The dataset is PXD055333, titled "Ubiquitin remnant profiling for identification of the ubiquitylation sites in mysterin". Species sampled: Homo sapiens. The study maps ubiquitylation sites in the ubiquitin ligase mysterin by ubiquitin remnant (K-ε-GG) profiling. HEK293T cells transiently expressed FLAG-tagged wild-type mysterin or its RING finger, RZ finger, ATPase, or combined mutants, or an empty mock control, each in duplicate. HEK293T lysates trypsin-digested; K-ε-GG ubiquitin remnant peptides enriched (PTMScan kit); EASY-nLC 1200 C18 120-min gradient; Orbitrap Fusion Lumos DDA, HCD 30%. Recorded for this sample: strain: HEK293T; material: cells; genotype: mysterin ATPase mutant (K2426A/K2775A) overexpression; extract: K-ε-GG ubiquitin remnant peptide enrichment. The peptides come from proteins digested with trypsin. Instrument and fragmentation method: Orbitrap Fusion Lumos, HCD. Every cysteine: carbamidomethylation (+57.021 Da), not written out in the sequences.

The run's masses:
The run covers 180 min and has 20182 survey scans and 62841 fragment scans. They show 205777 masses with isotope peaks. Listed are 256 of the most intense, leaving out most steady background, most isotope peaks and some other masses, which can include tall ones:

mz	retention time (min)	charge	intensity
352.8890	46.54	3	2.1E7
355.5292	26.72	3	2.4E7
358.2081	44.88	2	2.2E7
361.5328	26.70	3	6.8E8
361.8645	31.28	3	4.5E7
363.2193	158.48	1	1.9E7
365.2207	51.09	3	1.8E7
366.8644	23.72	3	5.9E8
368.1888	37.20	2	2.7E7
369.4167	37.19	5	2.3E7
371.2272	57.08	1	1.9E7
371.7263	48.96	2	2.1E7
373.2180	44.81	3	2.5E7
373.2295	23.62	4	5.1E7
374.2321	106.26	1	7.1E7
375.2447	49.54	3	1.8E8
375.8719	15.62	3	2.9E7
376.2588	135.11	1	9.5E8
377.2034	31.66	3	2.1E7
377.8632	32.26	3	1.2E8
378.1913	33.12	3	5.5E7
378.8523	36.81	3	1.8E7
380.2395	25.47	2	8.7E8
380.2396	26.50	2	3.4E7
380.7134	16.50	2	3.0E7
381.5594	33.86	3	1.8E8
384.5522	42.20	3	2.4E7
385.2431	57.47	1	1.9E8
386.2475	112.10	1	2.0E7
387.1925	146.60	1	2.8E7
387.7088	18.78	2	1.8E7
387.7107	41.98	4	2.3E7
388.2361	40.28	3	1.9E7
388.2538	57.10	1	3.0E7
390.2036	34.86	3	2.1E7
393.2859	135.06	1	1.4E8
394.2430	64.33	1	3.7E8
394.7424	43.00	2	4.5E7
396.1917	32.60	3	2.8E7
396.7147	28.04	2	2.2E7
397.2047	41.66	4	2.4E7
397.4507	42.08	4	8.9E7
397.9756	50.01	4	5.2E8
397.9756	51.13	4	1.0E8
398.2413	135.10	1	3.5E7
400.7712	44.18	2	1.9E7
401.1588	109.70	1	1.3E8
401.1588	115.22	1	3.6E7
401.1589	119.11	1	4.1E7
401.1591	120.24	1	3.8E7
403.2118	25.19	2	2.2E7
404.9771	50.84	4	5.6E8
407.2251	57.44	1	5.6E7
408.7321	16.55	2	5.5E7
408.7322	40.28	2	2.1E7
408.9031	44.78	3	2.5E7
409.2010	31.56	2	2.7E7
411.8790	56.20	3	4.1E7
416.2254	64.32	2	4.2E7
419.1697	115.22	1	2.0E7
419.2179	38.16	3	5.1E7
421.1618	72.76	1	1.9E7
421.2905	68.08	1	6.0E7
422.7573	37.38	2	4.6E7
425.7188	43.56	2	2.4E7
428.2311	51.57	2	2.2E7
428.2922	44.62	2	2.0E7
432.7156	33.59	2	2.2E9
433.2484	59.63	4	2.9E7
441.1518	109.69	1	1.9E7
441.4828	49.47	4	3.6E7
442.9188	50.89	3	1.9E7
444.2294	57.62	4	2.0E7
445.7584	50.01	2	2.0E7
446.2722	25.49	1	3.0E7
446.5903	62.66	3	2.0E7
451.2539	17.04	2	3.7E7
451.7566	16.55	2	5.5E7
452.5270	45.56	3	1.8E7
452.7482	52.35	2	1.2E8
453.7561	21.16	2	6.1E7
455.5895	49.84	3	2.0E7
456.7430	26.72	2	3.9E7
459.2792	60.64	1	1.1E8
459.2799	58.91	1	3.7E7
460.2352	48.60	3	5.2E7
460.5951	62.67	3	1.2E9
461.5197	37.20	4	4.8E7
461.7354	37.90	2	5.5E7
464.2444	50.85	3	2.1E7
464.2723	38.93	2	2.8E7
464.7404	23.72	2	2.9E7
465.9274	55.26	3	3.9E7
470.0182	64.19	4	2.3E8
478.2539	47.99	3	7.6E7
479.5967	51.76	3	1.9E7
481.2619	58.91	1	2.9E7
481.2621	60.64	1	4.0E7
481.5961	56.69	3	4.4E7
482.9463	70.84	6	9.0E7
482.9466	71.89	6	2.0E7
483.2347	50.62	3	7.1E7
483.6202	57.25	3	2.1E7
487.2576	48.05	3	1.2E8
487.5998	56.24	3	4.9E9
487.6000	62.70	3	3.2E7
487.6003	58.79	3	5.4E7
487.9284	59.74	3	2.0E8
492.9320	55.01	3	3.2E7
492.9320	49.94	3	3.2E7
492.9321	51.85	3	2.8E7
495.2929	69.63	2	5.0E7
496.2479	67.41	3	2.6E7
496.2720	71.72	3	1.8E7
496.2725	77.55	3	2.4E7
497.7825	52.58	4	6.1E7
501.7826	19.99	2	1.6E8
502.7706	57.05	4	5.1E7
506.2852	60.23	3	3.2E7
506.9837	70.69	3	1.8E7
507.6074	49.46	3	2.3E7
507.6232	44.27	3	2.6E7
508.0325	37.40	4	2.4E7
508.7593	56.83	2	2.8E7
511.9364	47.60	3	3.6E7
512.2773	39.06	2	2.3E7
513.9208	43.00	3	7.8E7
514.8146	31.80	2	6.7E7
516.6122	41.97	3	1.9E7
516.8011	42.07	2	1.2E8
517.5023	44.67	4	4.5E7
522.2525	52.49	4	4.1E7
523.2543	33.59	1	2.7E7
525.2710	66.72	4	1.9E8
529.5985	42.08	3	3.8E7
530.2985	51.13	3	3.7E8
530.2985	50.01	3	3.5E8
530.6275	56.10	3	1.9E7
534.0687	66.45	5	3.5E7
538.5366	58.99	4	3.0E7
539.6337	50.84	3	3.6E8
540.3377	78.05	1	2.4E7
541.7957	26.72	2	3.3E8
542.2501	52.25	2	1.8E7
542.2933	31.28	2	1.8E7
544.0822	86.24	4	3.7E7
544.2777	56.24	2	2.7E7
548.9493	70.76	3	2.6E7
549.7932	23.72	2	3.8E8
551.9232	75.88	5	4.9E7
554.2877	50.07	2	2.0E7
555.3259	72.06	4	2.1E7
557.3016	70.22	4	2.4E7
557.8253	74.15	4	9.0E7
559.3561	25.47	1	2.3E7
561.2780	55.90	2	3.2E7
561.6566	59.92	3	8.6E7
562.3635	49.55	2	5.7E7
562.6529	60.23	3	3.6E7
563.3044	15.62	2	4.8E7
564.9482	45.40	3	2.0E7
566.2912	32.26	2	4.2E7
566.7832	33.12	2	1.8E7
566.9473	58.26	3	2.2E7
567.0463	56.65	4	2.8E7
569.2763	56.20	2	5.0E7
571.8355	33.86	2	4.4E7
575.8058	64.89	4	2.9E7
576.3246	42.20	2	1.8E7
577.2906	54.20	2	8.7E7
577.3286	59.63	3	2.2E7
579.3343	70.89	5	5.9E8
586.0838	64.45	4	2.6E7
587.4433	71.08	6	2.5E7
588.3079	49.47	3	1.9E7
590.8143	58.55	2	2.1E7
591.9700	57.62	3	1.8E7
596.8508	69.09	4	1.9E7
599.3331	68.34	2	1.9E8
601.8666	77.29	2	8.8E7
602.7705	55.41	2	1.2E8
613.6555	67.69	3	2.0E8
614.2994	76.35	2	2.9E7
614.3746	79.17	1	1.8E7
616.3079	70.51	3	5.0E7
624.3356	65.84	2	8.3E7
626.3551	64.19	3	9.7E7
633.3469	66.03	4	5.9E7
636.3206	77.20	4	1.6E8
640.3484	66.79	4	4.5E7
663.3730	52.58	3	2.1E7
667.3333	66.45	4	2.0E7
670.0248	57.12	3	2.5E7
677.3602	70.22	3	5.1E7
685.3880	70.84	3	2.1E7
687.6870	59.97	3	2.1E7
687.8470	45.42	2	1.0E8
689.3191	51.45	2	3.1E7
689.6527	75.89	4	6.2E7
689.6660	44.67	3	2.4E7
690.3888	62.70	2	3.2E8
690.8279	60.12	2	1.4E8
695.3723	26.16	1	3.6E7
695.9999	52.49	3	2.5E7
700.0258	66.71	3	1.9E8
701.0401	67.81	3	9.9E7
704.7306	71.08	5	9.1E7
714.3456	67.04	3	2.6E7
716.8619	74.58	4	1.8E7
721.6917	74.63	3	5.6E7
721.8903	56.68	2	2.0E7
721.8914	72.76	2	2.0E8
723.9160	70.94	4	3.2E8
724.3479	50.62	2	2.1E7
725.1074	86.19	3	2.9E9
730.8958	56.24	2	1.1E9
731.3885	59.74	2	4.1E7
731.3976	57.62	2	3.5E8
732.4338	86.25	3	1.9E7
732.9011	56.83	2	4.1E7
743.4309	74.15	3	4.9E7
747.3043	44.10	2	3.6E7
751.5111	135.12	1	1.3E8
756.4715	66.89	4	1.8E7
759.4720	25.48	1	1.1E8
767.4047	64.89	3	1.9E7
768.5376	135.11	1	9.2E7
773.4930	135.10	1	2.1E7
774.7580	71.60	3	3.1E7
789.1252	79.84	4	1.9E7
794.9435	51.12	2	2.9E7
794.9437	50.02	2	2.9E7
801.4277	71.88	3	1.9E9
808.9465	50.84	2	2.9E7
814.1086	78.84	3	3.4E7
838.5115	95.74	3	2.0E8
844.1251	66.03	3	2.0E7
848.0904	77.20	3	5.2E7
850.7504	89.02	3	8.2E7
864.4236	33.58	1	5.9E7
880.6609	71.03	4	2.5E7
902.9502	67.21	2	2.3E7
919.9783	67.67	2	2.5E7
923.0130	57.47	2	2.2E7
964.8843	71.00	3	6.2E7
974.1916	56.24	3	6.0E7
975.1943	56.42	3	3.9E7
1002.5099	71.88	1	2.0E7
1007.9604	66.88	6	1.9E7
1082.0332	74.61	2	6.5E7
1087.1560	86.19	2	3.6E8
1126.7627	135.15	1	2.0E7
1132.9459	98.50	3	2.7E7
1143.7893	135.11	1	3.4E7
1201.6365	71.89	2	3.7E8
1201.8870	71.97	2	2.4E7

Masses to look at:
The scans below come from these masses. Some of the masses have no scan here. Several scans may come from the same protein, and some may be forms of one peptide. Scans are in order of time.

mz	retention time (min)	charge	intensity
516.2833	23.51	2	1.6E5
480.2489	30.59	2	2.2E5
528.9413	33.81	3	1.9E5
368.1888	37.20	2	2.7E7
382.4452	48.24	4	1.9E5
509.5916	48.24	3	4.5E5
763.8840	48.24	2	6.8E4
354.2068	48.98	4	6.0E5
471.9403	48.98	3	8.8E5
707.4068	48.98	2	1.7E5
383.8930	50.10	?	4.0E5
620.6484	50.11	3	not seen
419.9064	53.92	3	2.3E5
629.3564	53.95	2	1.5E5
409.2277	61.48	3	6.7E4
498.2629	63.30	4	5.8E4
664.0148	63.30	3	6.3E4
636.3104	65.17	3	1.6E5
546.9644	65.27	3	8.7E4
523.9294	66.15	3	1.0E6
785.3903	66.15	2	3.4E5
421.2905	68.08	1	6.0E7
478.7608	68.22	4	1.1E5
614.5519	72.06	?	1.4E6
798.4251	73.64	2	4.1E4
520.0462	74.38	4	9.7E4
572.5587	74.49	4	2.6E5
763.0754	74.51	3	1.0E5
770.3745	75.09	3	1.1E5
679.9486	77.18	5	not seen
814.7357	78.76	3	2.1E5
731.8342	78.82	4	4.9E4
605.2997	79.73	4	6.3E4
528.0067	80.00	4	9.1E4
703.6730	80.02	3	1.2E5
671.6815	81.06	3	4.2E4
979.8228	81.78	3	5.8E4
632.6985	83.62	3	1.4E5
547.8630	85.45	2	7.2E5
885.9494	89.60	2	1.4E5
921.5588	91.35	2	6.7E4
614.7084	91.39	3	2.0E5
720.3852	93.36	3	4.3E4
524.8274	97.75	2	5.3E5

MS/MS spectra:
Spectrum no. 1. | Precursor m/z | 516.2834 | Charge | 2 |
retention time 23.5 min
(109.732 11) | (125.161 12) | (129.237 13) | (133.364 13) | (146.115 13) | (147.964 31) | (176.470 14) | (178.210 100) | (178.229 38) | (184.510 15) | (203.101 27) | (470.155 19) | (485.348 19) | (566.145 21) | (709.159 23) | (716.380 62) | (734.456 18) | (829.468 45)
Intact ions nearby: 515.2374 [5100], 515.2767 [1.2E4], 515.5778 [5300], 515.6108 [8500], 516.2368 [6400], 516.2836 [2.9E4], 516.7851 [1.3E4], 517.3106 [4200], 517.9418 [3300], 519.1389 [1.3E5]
Peptide candidates:
* TTINK[+114.0429]NAR (confidence 90%)
From: Large ribosomal subunit protein eL28 (RPL28, P46779)
Assignments: {"716.380": "y5", "829.468": "y6 +I", "203.101": "b2 +TT"}

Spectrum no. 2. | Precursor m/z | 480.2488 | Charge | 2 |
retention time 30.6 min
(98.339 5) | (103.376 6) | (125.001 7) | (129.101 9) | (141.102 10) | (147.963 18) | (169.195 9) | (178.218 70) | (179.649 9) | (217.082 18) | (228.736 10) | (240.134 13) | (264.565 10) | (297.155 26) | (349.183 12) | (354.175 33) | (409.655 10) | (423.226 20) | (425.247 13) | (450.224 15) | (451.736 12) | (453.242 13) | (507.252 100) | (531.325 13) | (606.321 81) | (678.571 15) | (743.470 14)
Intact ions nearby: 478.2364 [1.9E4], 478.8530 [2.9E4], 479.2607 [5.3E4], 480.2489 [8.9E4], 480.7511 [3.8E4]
Peptide candidates:
* [-17.0265]-QK[+114.0429]VGTSSR (confidence 99%)
From: E3 ubiquitin-protein ligase makorin-1 (MKRN1, Q9UHC7)
Assignments: {"349.183": "y3 +SSR", "450.224": "y4 +T", "507.252": "y5 +G", "606.321": "y6 +V", "354.175": "b2 +[-17.0265]-QK[+114.0429]", "453.242": "b3 +V", "297.155": "b5-18^2+", "425.247": "a3"}

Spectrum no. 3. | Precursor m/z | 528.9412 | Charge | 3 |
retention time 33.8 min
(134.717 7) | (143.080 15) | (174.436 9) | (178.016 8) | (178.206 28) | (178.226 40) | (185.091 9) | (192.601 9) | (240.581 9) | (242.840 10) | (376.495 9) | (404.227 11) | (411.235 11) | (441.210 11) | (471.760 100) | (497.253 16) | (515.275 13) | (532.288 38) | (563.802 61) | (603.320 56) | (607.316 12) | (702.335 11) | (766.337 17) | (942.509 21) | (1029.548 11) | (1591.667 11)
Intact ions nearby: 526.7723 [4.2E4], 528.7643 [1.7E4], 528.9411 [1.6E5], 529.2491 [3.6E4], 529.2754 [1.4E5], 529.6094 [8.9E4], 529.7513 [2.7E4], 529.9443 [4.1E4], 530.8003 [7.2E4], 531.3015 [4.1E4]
Peptide candidates:
* AAQTSPSPK[+114.0429]AGAATGR (confidence 99%)
From: ATP synthase F(1) complex subunit beta, mitochondrial (ATP5F1B, P06576)
Assignments: {"404.227": "y4", "532.288": "y6 +GA", "603.320": "y7 +A", "942.509": "y9 +PK[+114.0429]", "471.760": "y9^2+", "1029.548": "y10 +S", "515.275": "y10^2+", "563.802": "y11^2+ +P", "607.316": "y12^2+ +S", "143.080": "b2 +AA", "441.210": "b5-18", "185.091": "int. SP", "411.235": "int. PK[+114.0429]A"}

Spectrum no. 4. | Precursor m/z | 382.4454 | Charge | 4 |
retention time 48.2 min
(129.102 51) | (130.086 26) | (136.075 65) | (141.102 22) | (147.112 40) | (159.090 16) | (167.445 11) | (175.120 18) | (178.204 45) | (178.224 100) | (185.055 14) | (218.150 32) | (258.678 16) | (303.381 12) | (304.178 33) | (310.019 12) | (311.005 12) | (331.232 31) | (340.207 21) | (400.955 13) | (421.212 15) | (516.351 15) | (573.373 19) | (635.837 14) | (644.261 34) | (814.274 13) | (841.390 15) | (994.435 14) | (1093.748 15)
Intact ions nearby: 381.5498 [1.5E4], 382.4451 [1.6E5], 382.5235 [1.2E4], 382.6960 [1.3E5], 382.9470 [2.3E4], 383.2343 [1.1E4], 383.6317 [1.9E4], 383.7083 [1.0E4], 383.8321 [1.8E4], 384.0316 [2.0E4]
Peptide candidates:
* DDREQFYK[+114.0429]IAK (confidence 99%)
From: Ubiquitin-conjugating enzyme E2 G2 (UBE2G2, P60604)
Assignments: {"147.112": "y1 +K", "218.150": "y2 +A", "331.232": "y3 +I", "573.373": "y4 +K[+114.0429]", "644.261": "b5", "129.102": "y1-18", "130.086": "y1-17", "136.075": "immonium Y"}

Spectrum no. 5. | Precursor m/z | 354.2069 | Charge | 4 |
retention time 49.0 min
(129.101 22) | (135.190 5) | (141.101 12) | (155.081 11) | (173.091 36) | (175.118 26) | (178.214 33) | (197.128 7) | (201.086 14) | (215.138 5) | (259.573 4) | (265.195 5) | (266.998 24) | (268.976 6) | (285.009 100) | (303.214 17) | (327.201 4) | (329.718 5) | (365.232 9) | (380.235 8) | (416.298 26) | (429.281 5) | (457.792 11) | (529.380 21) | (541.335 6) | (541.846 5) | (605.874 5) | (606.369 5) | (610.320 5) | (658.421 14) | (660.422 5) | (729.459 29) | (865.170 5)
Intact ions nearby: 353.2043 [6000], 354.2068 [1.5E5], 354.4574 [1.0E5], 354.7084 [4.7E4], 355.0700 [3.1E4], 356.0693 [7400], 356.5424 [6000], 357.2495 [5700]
Peptide candidates:
* AEELK[+114.0429]AELLKR (confidence 99%)
From: STAM-binding protein (STAMBP, O95630)
Assignments: {"175.118": "y1 +R", "303.214": "y2 +K", "416.298": "y3 +L", "529.380": "y4 +L", "265.195": "y4^2+", "658.421": "y5 +E", "329.718": "y5^2+", "729.459": "y6 +A", "365.232": "y6^2+", "201.086": "b2 +AE", "173.091": "a2"}

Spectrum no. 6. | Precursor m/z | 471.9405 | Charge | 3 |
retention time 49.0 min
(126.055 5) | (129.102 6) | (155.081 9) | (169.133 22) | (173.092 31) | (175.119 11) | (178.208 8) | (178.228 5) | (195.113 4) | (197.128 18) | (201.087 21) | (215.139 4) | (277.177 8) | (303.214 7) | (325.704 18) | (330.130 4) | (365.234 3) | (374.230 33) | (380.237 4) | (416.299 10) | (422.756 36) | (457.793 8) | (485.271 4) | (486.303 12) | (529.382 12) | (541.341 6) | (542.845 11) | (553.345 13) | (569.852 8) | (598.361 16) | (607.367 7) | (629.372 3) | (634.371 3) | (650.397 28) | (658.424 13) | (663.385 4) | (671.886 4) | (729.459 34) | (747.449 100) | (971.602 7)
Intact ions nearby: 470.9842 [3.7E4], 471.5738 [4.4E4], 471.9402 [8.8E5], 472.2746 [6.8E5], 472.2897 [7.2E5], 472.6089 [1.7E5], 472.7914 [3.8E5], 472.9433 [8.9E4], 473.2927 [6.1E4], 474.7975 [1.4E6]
The same neutral mass as scan 5, at another charge and at about the same time. The peaks in common include that scan's b2, y1, y2, y3, y4, y5, y6 and y6^2+.
Peptide candidates:
* AEELK[+114.0429]AELLKR (confidence 99%)
From: STAM-binding protein (STAMBP, O95630)
Assignments: {"175.119": "y1 +R", "303.214": "y2 +K", "416.299": "y3 +L", "529.382": "y4 +L", "658.424": "y5 +E", "729.459": "y6 +A", "365.234": "y6^2+", "971.602": "y7 +K[+114.0429]", "486.303": "y7^2+", "542.845": "y8^2+ +L", "607.367": "y9^2+ +E", "671.886": "y10^2+ +E", "201.087": "b2 +AE", "330.130": "b3 +E", "598.361": "y9-18^2+", "173.092": "a2", "485.271": "int. ELK[+114.0429]"}

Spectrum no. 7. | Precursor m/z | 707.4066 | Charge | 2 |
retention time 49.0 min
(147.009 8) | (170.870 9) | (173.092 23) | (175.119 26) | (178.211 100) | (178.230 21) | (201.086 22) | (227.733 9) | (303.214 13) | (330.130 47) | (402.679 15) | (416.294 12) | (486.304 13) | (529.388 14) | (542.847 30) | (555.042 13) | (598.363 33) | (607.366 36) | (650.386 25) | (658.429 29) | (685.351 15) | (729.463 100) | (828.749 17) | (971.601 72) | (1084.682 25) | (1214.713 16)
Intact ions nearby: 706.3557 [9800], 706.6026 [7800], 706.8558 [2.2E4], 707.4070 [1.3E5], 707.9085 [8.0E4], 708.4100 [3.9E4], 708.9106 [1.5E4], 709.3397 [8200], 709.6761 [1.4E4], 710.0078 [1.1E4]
Same neutral mass as scan 5, in a different charge state and at about the same time. Recurring here: that scan's b2, y1, y2, y3, y4, y5 and y6.
Peptide candidates:
* AEELK[+114.0429]AELLKR (confidence 99%)
From: STAM-binding protein (STAMBP, O95630)
Assignments: {"175.119": "y1 +R", "303.214": "y2 +K", "416.294": "y3 +L", "529.388": "y4 +L", "658.429": "y5 +E", "729.463": "y6 +A", "971.601": "y7 +K[+114.0429]", "486.304": "y7^2+", "1084.682": "y8 +L", "542.847": "y8^2+", "607.366": "y9^2+ +E", "201.086": "b2 +AE", "330.130": "b3 +E", "685.351": "b5 +LK[+114.0429]", "598.363": "y9-18^2+", "173.092": "a2"}

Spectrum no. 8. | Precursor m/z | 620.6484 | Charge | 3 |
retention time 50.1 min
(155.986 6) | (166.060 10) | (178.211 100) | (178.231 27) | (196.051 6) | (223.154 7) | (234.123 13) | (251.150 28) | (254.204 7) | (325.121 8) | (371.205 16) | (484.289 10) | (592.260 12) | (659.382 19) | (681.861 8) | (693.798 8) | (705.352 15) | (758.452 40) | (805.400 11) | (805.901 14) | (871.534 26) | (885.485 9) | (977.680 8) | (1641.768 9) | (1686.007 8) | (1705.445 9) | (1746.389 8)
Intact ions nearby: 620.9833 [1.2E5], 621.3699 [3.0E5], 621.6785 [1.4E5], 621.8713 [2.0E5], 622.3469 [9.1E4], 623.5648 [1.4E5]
Peptide candidates:
* IHPTGK[+114.0429]M[+15.9949]FILSDGEGK (confidence 60%)
* none of these (confidence 40%)
From: Replication protein A 14 kDa subunit (RPA3, P35244), if the peptide is right
Assignments: {"592.260": "y6", "705.352": "y7 +L", "805.400": "y14^2+", "251.150": "b2 +IH", "223.154": "a2", "805.901": "y14^2+ isotope"}

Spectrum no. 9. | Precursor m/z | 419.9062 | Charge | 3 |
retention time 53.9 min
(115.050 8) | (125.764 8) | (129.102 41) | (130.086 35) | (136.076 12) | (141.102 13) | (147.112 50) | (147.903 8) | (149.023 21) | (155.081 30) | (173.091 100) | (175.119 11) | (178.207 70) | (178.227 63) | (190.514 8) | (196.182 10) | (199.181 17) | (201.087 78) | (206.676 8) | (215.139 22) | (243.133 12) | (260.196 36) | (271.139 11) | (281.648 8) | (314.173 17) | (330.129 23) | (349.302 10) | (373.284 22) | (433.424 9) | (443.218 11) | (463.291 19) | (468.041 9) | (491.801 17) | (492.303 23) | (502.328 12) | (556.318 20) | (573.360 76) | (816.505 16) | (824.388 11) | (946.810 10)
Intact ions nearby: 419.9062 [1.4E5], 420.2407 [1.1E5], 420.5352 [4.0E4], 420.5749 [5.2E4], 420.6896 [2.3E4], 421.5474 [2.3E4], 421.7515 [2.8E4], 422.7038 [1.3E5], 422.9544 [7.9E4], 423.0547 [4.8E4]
Relative to scan 5, this peptide measures about 156.10 Da lighter. Recurring here: scan 5's b2. Moved by the same mass: that scan's y2 to 147.112 (y1 here), y3 to 260.196 (y2 here), y4 to 373.284 (y3 here), y5 to 502.328 (y4 here), y6 to 573.360 (y5 here).
Peptide candidates:
* AEELK[+114.0429]AELLK (confidence 99%)
From: STAM-binding protein (STAMBP, O95630)
Assignments: {"147.112": "y1 +K", "260.196": "y2 +L", "373.284": "y3 +L", "502.328": "y4 +E", "573.360": "y5 +A", "201.087": "b2 +AE", "330.129": "b3 +E", "443.218": "b4 +L", "129.102": "y1-18", "130.086": "y1-17", "173.091": "a2", "215.139": "int. EL-28", "243.133": "int. EL", "314.173": "int. AEL"}

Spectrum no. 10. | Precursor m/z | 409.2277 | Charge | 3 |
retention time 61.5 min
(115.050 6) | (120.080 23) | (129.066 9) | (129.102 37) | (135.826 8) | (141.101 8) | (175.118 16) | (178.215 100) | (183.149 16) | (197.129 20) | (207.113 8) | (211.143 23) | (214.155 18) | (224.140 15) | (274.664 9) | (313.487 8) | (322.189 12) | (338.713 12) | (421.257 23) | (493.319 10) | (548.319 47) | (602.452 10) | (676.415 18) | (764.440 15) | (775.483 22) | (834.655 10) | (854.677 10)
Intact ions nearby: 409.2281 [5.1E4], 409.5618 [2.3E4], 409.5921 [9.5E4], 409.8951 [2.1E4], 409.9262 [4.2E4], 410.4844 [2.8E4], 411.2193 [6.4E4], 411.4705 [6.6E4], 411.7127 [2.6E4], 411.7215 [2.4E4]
Peptide candidates:
* GGSFITK[+114.0429]VFR (confidence 99%)
From: pre-rRNA 2'-O-ribose RNA methyltransferase FTSJ3 (FTSJ3, Q8IY81)
Assignments: {"175.118": "y1 +R", "322.189": "y2 +F", "421.257": "y3 +V", "764.440": "y5 +TK[+114.0429]", "115.050": "b2 +GG", "120.080": "immonium F"}

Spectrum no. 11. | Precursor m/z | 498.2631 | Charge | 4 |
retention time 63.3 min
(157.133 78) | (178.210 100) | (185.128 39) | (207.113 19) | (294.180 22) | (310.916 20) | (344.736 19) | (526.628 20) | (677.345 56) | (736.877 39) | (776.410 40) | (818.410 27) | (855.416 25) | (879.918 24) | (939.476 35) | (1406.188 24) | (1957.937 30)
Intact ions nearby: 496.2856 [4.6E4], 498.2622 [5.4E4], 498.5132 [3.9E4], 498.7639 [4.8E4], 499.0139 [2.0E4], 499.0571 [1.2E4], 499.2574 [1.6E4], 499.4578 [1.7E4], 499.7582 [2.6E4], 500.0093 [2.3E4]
Peptide candidates:
* ALVAYYQK[+114.0429]YVDEASKK (confidence 90%)
From: Small ribosomal subunit protein uS9 (RPS16, P62249)
Assignments: {"677.345": "y6", "776.410": "y7 +V", "939.476": "y8 +Y", "736.877": "y11^2+ +YQK[+114.0429]", "818.410": "y12^2+ +Y", "185.128": "b2 +AL", "157.133": "a2"}

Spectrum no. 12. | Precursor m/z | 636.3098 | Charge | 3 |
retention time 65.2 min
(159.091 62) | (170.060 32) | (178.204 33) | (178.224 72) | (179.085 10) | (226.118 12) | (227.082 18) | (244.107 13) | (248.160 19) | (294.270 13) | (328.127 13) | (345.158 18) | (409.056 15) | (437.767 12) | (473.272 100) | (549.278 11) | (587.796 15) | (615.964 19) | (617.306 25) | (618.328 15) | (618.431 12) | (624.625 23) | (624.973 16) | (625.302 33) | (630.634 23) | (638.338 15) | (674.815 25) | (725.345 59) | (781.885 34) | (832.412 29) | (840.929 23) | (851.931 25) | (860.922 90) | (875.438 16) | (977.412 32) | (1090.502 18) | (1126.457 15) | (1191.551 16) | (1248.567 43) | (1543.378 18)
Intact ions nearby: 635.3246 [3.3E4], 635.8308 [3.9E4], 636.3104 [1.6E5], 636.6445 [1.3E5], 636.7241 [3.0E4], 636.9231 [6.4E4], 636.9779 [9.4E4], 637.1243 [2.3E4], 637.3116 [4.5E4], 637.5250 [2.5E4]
Peptide candidates:
* WGTLTDCVVMRDPQTK (confidence 99%)
From: Heterogeneous nuclear ribonucleoprotein A3 (HNRNPA3, P51991)
Assignments: {"248.160": "y2 +TK", "473.272": "y4 +PQ", "875.438": "y7 +MRD", "617.306": "y10^2+ +CVV", "674.815": "y11^2+ +D", "725.345": "y12^2+ +T", "781.885": "y13^2+ +L", "832.412": "y14^2+ +T", "860.922": "y15^2+ +G", "244.107": "b2 +WG", "345.158": "b3 +T", "630.634": "prec-17^3+", "226.118": "int. PQ", "159.091": "immonium W"}

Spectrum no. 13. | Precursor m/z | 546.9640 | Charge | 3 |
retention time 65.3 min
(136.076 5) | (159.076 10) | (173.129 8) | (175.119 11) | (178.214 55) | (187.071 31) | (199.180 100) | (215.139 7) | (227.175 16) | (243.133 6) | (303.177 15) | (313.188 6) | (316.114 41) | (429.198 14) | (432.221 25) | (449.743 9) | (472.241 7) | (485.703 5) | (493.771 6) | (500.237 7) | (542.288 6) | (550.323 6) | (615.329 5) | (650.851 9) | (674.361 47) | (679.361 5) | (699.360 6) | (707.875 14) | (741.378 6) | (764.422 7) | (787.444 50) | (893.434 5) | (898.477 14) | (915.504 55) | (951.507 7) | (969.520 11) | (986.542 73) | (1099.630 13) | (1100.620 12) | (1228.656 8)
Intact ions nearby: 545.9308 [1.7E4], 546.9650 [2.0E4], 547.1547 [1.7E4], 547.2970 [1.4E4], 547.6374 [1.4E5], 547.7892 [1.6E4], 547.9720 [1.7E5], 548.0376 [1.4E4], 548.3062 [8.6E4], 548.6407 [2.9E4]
Peptide candidates:
* [-17.0265]-QLELEKQLEK[+114.0429]QR (confidence 80%)
* none of these (confidence 20%)
From: Intersectin-1 (ITSN1, Q15811), if the peptide is right
Assignments: {"175.119": "y1 +R", "303.177": "y2 +Q", "674.361": "y4 +EK[+114.0429]", "787.444": "y5 +L", "915.504": "y6 +Q", "707.875": "y10^2+", "764.422": "y11^2+ +L", "898.477": "y6-17", "449.743": "y6-17^2+", "699.360": "y10-17^2+"}

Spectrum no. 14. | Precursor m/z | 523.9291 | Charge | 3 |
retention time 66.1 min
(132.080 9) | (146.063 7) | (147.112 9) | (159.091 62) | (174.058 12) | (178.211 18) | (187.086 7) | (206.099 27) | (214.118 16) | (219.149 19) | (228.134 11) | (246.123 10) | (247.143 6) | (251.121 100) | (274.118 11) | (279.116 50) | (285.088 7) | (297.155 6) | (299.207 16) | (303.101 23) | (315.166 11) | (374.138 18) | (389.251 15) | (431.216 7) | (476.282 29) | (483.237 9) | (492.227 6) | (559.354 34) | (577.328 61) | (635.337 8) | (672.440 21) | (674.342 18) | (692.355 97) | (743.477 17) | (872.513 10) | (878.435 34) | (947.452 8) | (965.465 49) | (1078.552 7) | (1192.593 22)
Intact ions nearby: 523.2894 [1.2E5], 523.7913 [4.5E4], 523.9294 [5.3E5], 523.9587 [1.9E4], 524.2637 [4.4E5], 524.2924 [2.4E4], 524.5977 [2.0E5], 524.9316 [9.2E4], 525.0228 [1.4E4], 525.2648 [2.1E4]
Peptide candidates:
* MFVGGLSWDTSK[+114.0429]K (confidence 98%)
From: Heterogeneous nuclear ribonucleoprotein A/B (HNRNPAB, Q99729)
Assignments: {"147.112": "y1 +K", "389.251": "y2 +K[+114.0429]", "476.282": "y3 +S", "577.328": "y4 +T", "965.465": "y7 +SWD", "483.237": "y7^2+", "1078.552": "y8 +L", "1192.593": "y10 +GG", "279.116": "b2 +MF", "492.227": "b5 +VGG", "947.452": "y7-18", "251.121": "a2", "214.118": "int. VGG", "219.149": "int. FV-28", "228.134": "int. GGL", "246.123": "int. SW-28", "247.143": "int. FV", "274.118": "int. SW", "315.166": "int. GGLS", "159.091": "immonium W"}

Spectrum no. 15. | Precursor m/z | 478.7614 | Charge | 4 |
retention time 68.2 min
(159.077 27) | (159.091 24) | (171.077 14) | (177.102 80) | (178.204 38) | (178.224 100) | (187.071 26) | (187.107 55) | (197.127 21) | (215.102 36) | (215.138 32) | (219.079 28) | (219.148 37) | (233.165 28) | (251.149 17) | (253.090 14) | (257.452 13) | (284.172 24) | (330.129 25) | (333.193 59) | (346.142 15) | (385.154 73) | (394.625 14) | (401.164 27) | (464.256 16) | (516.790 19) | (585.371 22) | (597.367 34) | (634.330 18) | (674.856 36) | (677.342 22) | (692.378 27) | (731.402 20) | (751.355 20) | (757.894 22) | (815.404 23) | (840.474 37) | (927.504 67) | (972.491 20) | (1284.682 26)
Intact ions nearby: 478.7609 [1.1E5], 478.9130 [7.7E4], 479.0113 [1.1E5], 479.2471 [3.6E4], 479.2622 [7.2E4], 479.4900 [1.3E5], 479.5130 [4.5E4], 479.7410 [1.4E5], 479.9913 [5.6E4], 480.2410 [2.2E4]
Peptide candidates:
* GFVFITFKEEEPVK[+114.0429]K (confidence 65%)
* GFVFITFKEEEPVKK[+114.0429] (confidence 25%)
From: Heterogeneous nuclear ribonucleoprotein A/B (HNRNPAB, Q99729)
Assignments, taking the likeliest candidate: {"585.371": "y4", "972.491": "y7 +EEE", "674.856": "y10^2+ +TFK", "731.402": "y11^2+ +I", "177.102": "a2"}

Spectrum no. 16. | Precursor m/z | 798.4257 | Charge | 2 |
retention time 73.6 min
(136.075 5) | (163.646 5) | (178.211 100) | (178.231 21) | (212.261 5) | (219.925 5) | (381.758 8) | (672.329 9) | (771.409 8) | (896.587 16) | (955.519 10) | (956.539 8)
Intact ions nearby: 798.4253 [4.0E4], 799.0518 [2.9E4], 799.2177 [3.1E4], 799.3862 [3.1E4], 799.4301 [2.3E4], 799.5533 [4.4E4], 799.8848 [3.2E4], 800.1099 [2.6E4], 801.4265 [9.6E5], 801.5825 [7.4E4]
Peptide candidates:
* [-17.0265]-QSISK[+114.0429]ALVAYYQK (confidence 90%)
From: Small ribosomal subunit protein uS9 (RPS16, P62249)
Assignments: {"672.329": "y5", "771.409": "y6 +V", "955.519": "y8 +AL", "136.075": "immonium Y"}

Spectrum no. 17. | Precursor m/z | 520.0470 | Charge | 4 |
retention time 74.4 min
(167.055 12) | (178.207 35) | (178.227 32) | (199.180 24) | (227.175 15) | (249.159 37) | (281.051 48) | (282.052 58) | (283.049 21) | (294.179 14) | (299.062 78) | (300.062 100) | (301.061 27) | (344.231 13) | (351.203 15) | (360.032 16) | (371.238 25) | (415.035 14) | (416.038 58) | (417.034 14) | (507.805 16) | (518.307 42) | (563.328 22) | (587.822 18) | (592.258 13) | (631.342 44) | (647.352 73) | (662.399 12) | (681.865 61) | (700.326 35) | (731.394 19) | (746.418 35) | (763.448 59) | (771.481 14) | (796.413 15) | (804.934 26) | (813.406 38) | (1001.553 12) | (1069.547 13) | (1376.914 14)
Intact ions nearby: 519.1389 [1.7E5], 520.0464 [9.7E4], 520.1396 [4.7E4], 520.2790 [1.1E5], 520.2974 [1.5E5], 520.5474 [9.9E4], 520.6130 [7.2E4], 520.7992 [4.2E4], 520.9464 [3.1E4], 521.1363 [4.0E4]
Peptide candidates:
* LLK[+114.0429]FVTSCSRPPLLGFK (confidence 99%)
From: Ubiquitin-protein ligase E3C (UBE3C, Q15386)
Assignments: {"294.179": "y2 +FK", "351.203": "y3 +G", "771.481": "y7", "507.805": "y9^2+ +SR", "587.822": "y10^2+ +C", "631.342": "y11^2+ +S", "681.865": "y12^2+ +T", "731.394": "y13^2+ +V", "804.934": "y14^2+ +F", "227.175": "b2 +LL", "796.413": "y14-17^2+", "199.180": "a2"}

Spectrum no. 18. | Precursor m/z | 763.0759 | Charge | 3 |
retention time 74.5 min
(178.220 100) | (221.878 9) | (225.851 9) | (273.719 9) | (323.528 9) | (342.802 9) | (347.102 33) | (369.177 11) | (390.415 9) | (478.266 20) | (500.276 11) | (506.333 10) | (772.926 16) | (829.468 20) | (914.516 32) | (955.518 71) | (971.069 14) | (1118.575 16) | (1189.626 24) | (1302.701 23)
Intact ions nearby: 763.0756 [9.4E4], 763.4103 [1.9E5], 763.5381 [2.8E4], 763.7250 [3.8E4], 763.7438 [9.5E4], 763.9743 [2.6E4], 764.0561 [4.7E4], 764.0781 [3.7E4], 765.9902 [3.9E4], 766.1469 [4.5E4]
Peptide candidates:
* DACLGIIK[+114.0429]LAYPETKPEVR (confidence 99%)
From: Ubiquitin-protein ligase E3C (UBE3C, Q15386)
Assignments: {"500.276": "y4", "955.518": "y8", "478.266": "y8^2+", "1118.575": "y9 +Y", "1189.626": "y10 +A", "1302.701": "y11 +L", "772.926": "y12^2+ +K[+114.0429]", "829.468": "y13^2+ +I", "914.516": "y15^2+ +GI", "971.069": "y16^2+ +L", "347.102": "b3 +DAC"}

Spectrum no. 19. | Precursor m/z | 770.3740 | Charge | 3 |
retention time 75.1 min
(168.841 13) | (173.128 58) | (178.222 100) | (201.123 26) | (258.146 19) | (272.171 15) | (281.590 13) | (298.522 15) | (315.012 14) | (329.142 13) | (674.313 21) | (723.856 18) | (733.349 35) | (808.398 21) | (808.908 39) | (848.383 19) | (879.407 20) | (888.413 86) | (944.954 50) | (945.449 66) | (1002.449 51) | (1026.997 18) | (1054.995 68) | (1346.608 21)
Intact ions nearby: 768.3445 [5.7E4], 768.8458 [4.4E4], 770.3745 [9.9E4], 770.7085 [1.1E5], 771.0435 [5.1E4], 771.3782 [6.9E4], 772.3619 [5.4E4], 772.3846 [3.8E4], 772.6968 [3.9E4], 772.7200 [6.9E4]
Peptide candidates:
* SLGYLCGLVSEKGPN[+0.9840]SEDLNR (confidence 85%)
* none of these (confidence 15%)
From: Trafficking protein particle complex subunit 10 (TRAPPC10, P48553)
Assignments: {"733.349": "y6", "848.383": "y7 +N[+0.9840]", "1002.449": "y9 +GP", "1346.608": "y12 +SEK", "808.398": "y15^2+ +GLV", "888.413": "y16^2+ +C", "944.954": "y17^2+ +L", "1054.995": "y19^2+ +GY", "201.123": "b2 +SL", "258.146": "b3 +G", "879.407": "y16-18^2+", "945.449": "b18-18^2+", "173.128": "a2"}

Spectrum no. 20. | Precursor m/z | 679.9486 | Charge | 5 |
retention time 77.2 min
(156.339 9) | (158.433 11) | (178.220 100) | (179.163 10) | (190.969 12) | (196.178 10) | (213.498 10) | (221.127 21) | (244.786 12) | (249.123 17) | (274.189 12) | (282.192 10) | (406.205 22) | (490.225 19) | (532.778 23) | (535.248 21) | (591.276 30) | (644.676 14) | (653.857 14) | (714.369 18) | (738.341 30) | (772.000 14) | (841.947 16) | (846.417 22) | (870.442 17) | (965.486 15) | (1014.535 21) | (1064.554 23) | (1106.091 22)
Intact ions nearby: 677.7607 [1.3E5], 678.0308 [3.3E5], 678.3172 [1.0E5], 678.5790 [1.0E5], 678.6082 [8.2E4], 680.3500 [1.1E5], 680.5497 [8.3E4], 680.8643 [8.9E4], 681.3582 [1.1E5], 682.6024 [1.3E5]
Peptide candidates:
* LK[+114.0429]ETAENSLKKPVTDCVISVPSFFTDAER (confidence 20%)
* LKETAENSLK[+114.0429]KPVTDCVISVPSFFTDAER (confidence 20%)
* LKETAENSLKK[+114.0429]PVTDCVISVPSFFTDAER (confidence 20%)
* none of these (confidence 40%)
From: Heat shock protein 105 kDa (HSPH1, Q92598), if the peptide is right
Assignments, taking the likeliest candidate: {"490.225": "y4", "591.276": "y5 +T", "738.341": "y6 +F", "535.248": "y9^2+ +PSF", "1014.535": "b17^2+", "714.369": "b18^3+ +I", "1106.091": "b19-17^2+"}

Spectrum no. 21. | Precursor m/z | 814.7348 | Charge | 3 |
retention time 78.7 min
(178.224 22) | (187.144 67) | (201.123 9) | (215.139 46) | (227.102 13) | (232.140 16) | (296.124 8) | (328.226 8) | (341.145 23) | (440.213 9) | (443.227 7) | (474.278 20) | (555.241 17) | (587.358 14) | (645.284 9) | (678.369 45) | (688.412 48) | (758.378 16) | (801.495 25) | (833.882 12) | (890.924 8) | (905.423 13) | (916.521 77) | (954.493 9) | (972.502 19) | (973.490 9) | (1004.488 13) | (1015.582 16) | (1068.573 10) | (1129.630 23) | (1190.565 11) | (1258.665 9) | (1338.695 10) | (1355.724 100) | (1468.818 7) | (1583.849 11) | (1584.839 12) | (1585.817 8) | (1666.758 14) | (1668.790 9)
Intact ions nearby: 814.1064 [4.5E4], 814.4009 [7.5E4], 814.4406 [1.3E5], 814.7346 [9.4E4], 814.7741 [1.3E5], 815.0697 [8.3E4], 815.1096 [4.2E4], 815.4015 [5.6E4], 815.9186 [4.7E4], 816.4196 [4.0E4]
Peptide candidates:
* ITSNFVIPSEYWVEEKEEK[+114.0429] at M+1 (confidence 70%)
* ITSNFVIPSEYWVEEK[+114.0429]EEK at M+1 (confidence 15%)
From: E3 ubiquitin-protein ligase makorin-1 (MKRN1, Q9UHC7) (or a close relative)
Assignments, taking the likeliest candidate: {"905.423": "y6", "1004.488": "y7 +V", "1190.565": "y8 +W", "1666.758": "y12", "833.882": "y12^2+", "215.139": "b2 +IT", "187.144": "a2"}

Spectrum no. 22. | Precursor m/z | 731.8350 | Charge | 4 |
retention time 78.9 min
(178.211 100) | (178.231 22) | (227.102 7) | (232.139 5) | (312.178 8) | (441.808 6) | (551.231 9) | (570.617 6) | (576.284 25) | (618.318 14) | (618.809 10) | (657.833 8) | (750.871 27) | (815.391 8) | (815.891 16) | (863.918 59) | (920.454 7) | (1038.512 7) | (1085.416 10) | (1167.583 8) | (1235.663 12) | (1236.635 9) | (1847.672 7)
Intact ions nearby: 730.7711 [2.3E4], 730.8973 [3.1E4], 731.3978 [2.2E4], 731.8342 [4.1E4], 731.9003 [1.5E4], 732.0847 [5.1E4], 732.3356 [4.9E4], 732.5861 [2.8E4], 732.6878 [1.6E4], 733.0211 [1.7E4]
Peptide candidates:
* YTFNEDEGELPEWFVQEEK[+114.0429]QHR (confidence 90%)
From: pre-rRNA 2'-O-ribose RNA methyltransferase FTSJ3 (FTSJ3, Q8IY81)
Assignments: {"312.178": "y2 +HR", "1167.583": "y8", "657.833": "y9^2+ +F", "750.871": "y10^2+ +W", "815.391": "y11^2+ +E", "863.918": "y12^2+ +P", "576.284": "y12^3+", "920.454": "y13^2+ +L", "1085.416": "b9", "227.102": "int. PE"}

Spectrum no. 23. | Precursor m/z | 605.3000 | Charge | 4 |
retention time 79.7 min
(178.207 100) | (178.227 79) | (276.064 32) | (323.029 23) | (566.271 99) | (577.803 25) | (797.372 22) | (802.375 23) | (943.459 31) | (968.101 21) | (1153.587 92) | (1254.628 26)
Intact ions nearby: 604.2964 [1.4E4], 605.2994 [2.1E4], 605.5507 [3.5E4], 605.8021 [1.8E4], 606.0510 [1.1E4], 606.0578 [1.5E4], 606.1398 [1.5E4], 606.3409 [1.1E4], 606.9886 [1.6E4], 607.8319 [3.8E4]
Peptide candidates:
* HVNTNPLCDLTPIFK[+114.0429]DYEK (confidence 55%)
* HVNTNPLCDLTPIFKDYEK[+114.0429] (confidence 5%)
* none of these (confidence 40%)
From: Nuclear pore complex protein Nup50 (NUP50, Q9UKX7), if the peptide is right
Assignments, taking the likeliest candidate: {"943.459": "y6", "1153.587": "y8 +PI", "1254.628": "y9 +T", "566.271": "b5", "276.064": "int. CD"}

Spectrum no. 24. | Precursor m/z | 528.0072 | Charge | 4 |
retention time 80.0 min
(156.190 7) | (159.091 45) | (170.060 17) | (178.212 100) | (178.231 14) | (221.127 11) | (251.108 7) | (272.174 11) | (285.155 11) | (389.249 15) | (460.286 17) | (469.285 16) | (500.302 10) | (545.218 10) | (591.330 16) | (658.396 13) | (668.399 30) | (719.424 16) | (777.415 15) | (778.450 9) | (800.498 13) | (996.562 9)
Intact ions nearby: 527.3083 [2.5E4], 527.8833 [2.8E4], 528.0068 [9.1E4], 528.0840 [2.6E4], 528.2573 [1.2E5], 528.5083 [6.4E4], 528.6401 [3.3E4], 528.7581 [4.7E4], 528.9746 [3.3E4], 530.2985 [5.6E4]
Peptide candidates:
* WLDM[+15.9949]LNNWDKWMAK[+114.0429]K (confidence 85%)
* none of these (confidence 15%)
From: TBC1 domain family member 10A (TBC1D10A, Q9BXI6)
Assignments: {"389.249": "y2 +K[+114.0429]K", "460.286": "y3 +A", "591.330": "y4 +M", "777.415": "y5 +W", "272.174": "a2", "159.091": "immonium W"}

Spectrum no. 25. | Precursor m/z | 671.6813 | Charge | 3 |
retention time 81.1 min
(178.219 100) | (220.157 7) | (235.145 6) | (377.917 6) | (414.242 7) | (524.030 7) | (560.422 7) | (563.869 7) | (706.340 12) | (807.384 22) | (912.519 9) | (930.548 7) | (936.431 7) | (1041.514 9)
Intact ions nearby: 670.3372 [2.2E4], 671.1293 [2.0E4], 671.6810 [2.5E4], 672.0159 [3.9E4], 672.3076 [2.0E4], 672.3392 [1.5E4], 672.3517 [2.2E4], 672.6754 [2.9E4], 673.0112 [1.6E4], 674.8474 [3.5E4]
Peptide candidates:
* K[+114.0429]LFIGGLSFETTDDSLR (confidence 90%)
From: Heterogeneous nuclear ribonucleoprotein A3 (HNRNPA3, P51991)
Assignments: {"706.340": "y6", "807.384": "y7 +T", "936.431": "y8 +E", "930.548": "b8", "912.519": "b8-18"}

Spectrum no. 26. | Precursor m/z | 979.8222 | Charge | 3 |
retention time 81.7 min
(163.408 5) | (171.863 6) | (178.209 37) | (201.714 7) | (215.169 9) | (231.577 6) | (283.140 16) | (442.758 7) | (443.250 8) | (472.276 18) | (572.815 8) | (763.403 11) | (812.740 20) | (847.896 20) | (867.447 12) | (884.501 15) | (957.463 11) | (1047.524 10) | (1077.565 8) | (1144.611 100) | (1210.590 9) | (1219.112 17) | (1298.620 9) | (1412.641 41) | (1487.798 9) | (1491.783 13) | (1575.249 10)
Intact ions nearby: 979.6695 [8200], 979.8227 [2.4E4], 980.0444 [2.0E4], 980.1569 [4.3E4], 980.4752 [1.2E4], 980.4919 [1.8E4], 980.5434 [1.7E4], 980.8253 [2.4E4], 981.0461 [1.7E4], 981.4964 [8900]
Peptide candidates:
* RGPFELEAFYSDPQGVPYPEAK[+114.0429]IGR (confidence 90%)
From: Heat shock protein 105 kDa (HSPH1, Q92598)
Assignments: {"884.501": "y7", "442.758": "y7^2+", "1144.611": "y9 +PY", "572.815": "y9^2+", "763.403": "y13^2+", "1047.524": "b9", "1210.590": "b10 +Y", "1412.641": "b12 +SD", "847.896": "b15^2+ +PQG", "283.140": "int. PQG"}

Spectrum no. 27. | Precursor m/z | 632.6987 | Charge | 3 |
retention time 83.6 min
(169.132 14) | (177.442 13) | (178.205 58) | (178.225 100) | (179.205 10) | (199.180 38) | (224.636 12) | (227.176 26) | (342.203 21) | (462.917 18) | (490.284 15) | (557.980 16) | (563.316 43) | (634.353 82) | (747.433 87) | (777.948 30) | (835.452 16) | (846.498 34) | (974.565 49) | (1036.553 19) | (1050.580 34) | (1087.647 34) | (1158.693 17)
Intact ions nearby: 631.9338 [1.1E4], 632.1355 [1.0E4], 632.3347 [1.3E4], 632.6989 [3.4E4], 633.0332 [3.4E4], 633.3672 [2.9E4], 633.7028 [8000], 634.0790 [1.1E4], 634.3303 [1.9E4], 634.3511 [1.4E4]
Peptide candidates:
* ILDPEGLALGAVIASSK[+114.0429]K (confidence 98%)
From: pre-rRNA 2'-O-ribose RNA methyltransferase FTSJ3 (FTSJ3, Q8IY81)
Assignments: {"563.316": "y4", "634.353": "y5 +A", "747.433": "y6 +I", "846.498": "y7 +V", "974.565": "y9 +GA", "1087.647": "y10 +L", "1158.693": "y11 +A", "777.948": "y15^2+", "227.176": "b2 +IL", "342.203": "b3 +D", "1050.580": "b11", "199.180": "a2"}

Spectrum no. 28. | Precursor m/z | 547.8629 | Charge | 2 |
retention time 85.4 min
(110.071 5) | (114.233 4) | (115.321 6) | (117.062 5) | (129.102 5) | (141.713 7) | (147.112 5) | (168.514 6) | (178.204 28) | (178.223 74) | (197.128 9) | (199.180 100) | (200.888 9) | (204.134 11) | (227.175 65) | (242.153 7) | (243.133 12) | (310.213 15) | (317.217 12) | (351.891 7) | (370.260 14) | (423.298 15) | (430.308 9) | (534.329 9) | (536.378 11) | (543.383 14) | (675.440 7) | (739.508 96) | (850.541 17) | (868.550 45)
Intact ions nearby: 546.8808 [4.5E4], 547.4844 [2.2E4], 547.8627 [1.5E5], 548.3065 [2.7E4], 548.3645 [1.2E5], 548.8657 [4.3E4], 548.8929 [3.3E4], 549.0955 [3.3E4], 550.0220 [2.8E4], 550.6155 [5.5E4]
Peptide candidates:
* LLEPVLLLGK (confidence 99%)
From: Small ribosomal subunit protein uS9 (RPS16, P62249)
Assignments: {"147.112": "y1 +K", "204.134": "y2 +G", "317.217": "y3 +L", "430.308": "y4 +L", "543.383": "y5 +L", "739.508": "y7 +PV", "370.260": "y7^2+", "868.550": "y8 +E", "227.175": "b2 +LL", "129.102": "y1-18", "850.541": "y8-18", "534.329": "b5-18", "199.180": "a2", "197.128": "int. PV", "243.133": "int. LE", "310.213": "int. PVL", "423.298": "int. PVLL", "536.378": "int. PVLLL"}

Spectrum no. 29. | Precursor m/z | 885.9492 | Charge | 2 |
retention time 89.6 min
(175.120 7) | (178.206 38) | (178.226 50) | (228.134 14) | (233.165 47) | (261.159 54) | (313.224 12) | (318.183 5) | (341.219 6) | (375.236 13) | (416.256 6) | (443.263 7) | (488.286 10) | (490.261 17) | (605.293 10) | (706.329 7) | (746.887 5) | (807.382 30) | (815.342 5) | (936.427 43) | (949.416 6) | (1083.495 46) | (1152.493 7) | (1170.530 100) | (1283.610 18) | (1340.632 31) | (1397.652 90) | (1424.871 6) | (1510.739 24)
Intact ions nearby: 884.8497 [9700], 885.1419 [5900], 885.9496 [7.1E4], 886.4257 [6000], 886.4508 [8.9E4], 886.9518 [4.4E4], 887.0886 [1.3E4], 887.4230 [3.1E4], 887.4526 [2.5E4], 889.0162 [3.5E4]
Peptide candidates:
* LFIGGLSFETTDDSLR (confidence 99%)
From: Heterogeneous nuclear ribonucleoprotein A3 (HNRNPA3, P51991)
Assignments: {"175.120": "y1 +R", "375.236": "y3 +SL", "490.261": "y4 +D", "605.293": "y5 +D", "807.382": "y7 +TT", "936.427": "y8 +E", "1083.495": "y9 +F", "1170.530": "y10 +S", "1283.610": "y11 +L", "1340.632": "y12 +G", "1397.652": "y13 +G", "1510.739": "y14 +I", "261.159": "b2 +LF", "488.286": "b5 +IGG", "233.165": "a2", "228.134": "int. IGG", "318.183": "int. FIG", "341.219": "int. IGGL"}

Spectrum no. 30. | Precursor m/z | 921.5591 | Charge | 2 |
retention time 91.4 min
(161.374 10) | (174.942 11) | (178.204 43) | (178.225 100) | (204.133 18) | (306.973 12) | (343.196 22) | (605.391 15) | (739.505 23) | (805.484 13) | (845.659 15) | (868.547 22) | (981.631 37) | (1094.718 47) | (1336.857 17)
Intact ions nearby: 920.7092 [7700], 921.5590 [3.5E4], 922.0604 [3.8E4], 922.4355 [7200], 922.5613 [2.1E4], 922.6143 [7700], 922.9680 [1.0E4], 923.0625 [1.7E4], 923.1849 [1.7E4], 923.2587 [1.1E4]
Compared with scan 28, this peptide measures about 747.39 Da heavier. The peaks in common include that scan's y2, y7 and y8.
Peptide candidates:
* TLQYK[+114.0429]LLEPVLLLGK (confidence 99%)
From: Small ribosomal subunit protein uS9 (RPS16, P62249)
Assignments: {"204.133": "y2 +GK", "739.505": "y7", "868.547": "y8 +E", "981.631": "y9 +L", "1094.718": "y10 +L", "1336.857": "y11 +K[+114.0429]", "343.196": "b3 +TLQ", "805.484": "y13-18^2+"}

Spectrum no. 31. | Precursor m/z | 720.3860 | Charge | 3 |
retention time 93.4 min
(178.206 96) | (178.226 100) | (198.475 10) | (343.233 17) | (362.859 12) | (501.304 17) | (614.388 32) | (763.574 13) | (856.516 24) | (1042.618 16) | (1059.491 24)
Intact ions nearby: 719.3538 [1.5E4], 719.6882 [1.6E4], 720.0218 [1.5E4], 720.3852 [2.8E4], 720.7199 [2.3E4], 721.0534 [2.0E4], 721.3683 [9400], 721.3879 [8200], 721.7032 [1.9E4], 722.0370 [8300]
Peptide candidates:
* [-17.0265]-QAYVDKLEELMK[+114.0429]IGTPVK (confidence 90%)
From: Heat shock protein 105 kDa (HSPH1, Q92598)
Assignments: {"343.233": "y3 +PVK", "501.304": "y5 +GT", "614.388": "y6 +I", "856.516": "y7 +K[+114.0429]", "1059.491": "b9"}

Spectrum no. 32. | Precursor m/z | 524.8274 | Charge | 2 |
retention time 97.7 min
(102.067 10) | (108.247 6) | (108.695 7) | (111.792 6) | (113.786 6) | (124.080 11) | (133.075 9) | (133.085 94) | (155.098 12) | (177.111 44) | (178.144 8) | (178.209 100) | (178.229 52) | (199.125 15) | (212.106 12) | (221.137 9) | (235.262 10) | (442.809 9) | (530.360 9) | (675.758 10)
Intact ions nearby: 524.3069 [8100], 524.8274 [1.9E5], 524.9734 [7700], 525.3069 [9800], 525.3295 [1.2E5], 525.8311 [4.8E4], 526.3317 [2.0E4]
Peptide candidates: no confident match

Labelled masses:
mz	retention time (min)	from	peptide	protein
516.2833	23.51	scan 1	TTINK[+114.0429]NAR	RPL28
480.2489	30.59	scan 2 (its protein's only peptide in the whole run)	[-17.0265]-QK[+114.0429]VGTSSR	MKRN1 (rests on one peptide)
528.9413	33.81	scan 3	AAQTSPSPK[+114.0429]AGAATGR	ATP5F1B
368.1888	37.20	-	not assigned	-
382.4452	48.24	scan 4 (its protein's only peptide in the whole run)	DDREQFYK[+114.0429]IAK	UBE2G2 (rests on one peptide)
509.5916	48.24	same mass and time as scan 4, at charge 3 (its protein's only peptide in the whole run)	DDREQFYK[+114.0429]IAK	UBE2G2 (rests on one peptide)
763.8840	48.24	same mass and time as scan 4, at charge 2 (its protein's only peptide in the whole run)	DDREQFYK[+114.0429]IAK	UBE2G2 (rests on one peptide)
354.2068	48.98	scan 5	AEELK[+114.0429]AELLKR	STAMBP
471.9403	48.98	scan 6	AEELK[+114.0429]AELLKR	STAMBP
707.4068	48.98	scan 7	AEELK[+114.0429]AELLKR	STAMBP
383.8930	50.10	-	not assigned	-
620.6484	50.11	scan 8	IHPTGK[+114.0429]M[+15.9949]FILSDGEGK (uncertain)	RPA3, if the peptide is right
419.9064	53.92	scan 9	AEELK[+114.0429]AELLK	STAMBP
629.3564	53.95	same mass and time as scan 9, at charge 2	AEELK[+114.0429]AELLK	STAMBP
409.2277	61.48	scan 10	GGSFITK[+114.0429]VFR	FTSJ3
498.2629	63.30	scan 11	ALVAYYQK[+114.0429]YVDEASKK	RPS16
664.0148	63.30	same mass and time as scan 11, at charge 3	ALVAYYQK[+114.0429]YVDEASKK	RPS16
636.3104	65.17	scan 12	WGTLTDCVVMRDPQTK	HNRNPA3
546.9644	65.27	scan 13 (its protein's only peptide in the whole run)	[-17.0265]-QLELEKQLEK[+114.0429]QR (uncertain)	ITSN1, if the peptide is right (rests on one peptide)
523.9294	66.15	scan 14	MFVGGLSWDTSK[+114.0429]K	HNRNPAB
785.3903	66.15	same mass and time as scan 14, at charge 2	MFVGGLSWDTSK[+114.0429]K	HNRNPAB
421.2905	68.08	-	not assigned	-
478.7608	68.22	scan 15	GFVFITFKEEEPVK[+114.0429]K (site uncertain)	HNRNPAB
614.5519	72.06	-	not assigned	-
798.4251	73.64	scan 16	[-17.0265]-QSISK[+114.0429]ALVAYYQK	RPS16
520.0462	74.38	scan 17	LLK[+114.0429]FVTSCSRPPLLGFK	UBE3C
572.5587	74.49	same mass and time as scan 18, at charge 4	DACLGIIK[+114.0429]LAYPETKPEVR	UBE3C
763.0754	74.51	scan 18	DACLGIIK[+114.0429]LAYPETKPEVR	UBE3C
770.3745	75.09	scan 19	SLGYLCGLVSEKGPN[+0.9840]SEDLNR	TRAPPC10
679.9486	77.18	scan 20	LK[+114.0429]ETAENSLKKPVTDCVISVPSFFTDAER (only a guess)	HSPH1, if the peptide is right
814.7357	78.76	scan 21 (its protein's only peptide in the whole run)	ITSNFVIPSEYWVEEKEEK[+114.0429] at M+1 (site uncertain)	MKRN1 (or a close relative) (rests on one peptide)
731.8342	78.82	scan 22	YTFNEDEGELPEWFVQEEK[+114.0429]QHR	FTSJ3
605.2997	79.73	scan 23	HVNTNPLCDLTPIFK[+114.0429]DYEK (uncertain)	NUP50, if the peptide is right
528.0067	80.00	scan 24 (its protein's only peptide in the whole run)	WLDM[+15.9949]LNNWDKWMAK[+114.0429]K	TBC1D10A (rests on one peptide)
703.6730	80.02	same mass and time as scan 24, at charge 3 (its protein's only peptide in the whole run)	WLDM[+15.9949]LNNWDKWMAK[+114.0429]K	TBC1D10A (rests on one peptide)
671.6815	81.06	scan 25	K[+114.0429]LFIGGLSFETTDDSLR	HNRNPA3
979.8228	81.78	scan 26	RGPFELEAFYSDPQGVPYPEAK[+114.0429]IGR	HSPH1
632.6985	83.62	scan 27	ILDPEGLALGAVIASSK[+114.0429]K	FTSJ3
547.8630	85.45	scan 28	LLEPVLLLGK	RPS16
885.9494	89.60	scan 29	LFIGGLSFETTDDSLR	HNRNPA3
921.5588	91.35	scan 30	TLQYK[+114.0429]LLEPVLLLGK	RPS16
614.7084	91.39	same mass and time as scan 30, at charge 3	TLQYK[+114.0429]LLEPVLLLGK	RPS16
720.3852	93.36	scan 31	[-17.0265]-QAYVDKLEELMK[+114.0429]IGTPVK	HSPH1
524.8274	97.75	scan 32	not assigned	-

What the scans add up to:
- Scans 2 and 21: 2 peptides of E3 ubiquitin-protein ligase makorin-1 (MKRN1, Q9UHC7). These scans cover residues 336-354 and 403-410 of its 482 residues. 1 of the peptides could also come from a close relative.
- Scans 5, 6, 7 and 9: 2 peptides of STAM-binding protein (STAMBP, O95630). These scans cover residues 103-113 of its 424 residues.
- Scans 10, 22 and 27: 3 peptides of pre-rRNA 2'-O-ribose RNA methyltransferase FTSJ3 (FTSJ3, Q8IY81). These scans cover residues 151-160, 662-679 and 692-713 of its 847 residues.
- Scans 11, 16, 28 and 30: 4 peptides of Small ribosomal subunit protein uS9 (RPS16, P62249). These scans cover residues 46-60 and 86-106 of its 146 residues.
- Scans 12, 25 and 29: 3 peptides of Heterogeneous nuclear ribonucleoprotein A3 (HNRNPA3, P51991). These scans cover residues 36-52 and 58-73 of its 378 residues.
- Scans 14 and 15: 2 peptides of Heterogeneous nuclear ribonucleoprotein A/B (HNRNPAB, Q99729). These scans cover residues 71-83 and 196-210 of its 332 residues.
- Scans 17 and 18: 2 peptides of Ubiquitin-protein ligase E3C (UBE3C, Q15386). These scans cover residues 551-569 and 1011-1027 of its 1083 residues.
- Scans 26 and 31: 2 peptides of Heat shock protein 105 kDa (HSPH1, Q92598). These scans cover residues 437-461 and 686-703 of its 858 residues. Scan 20 may belong here too.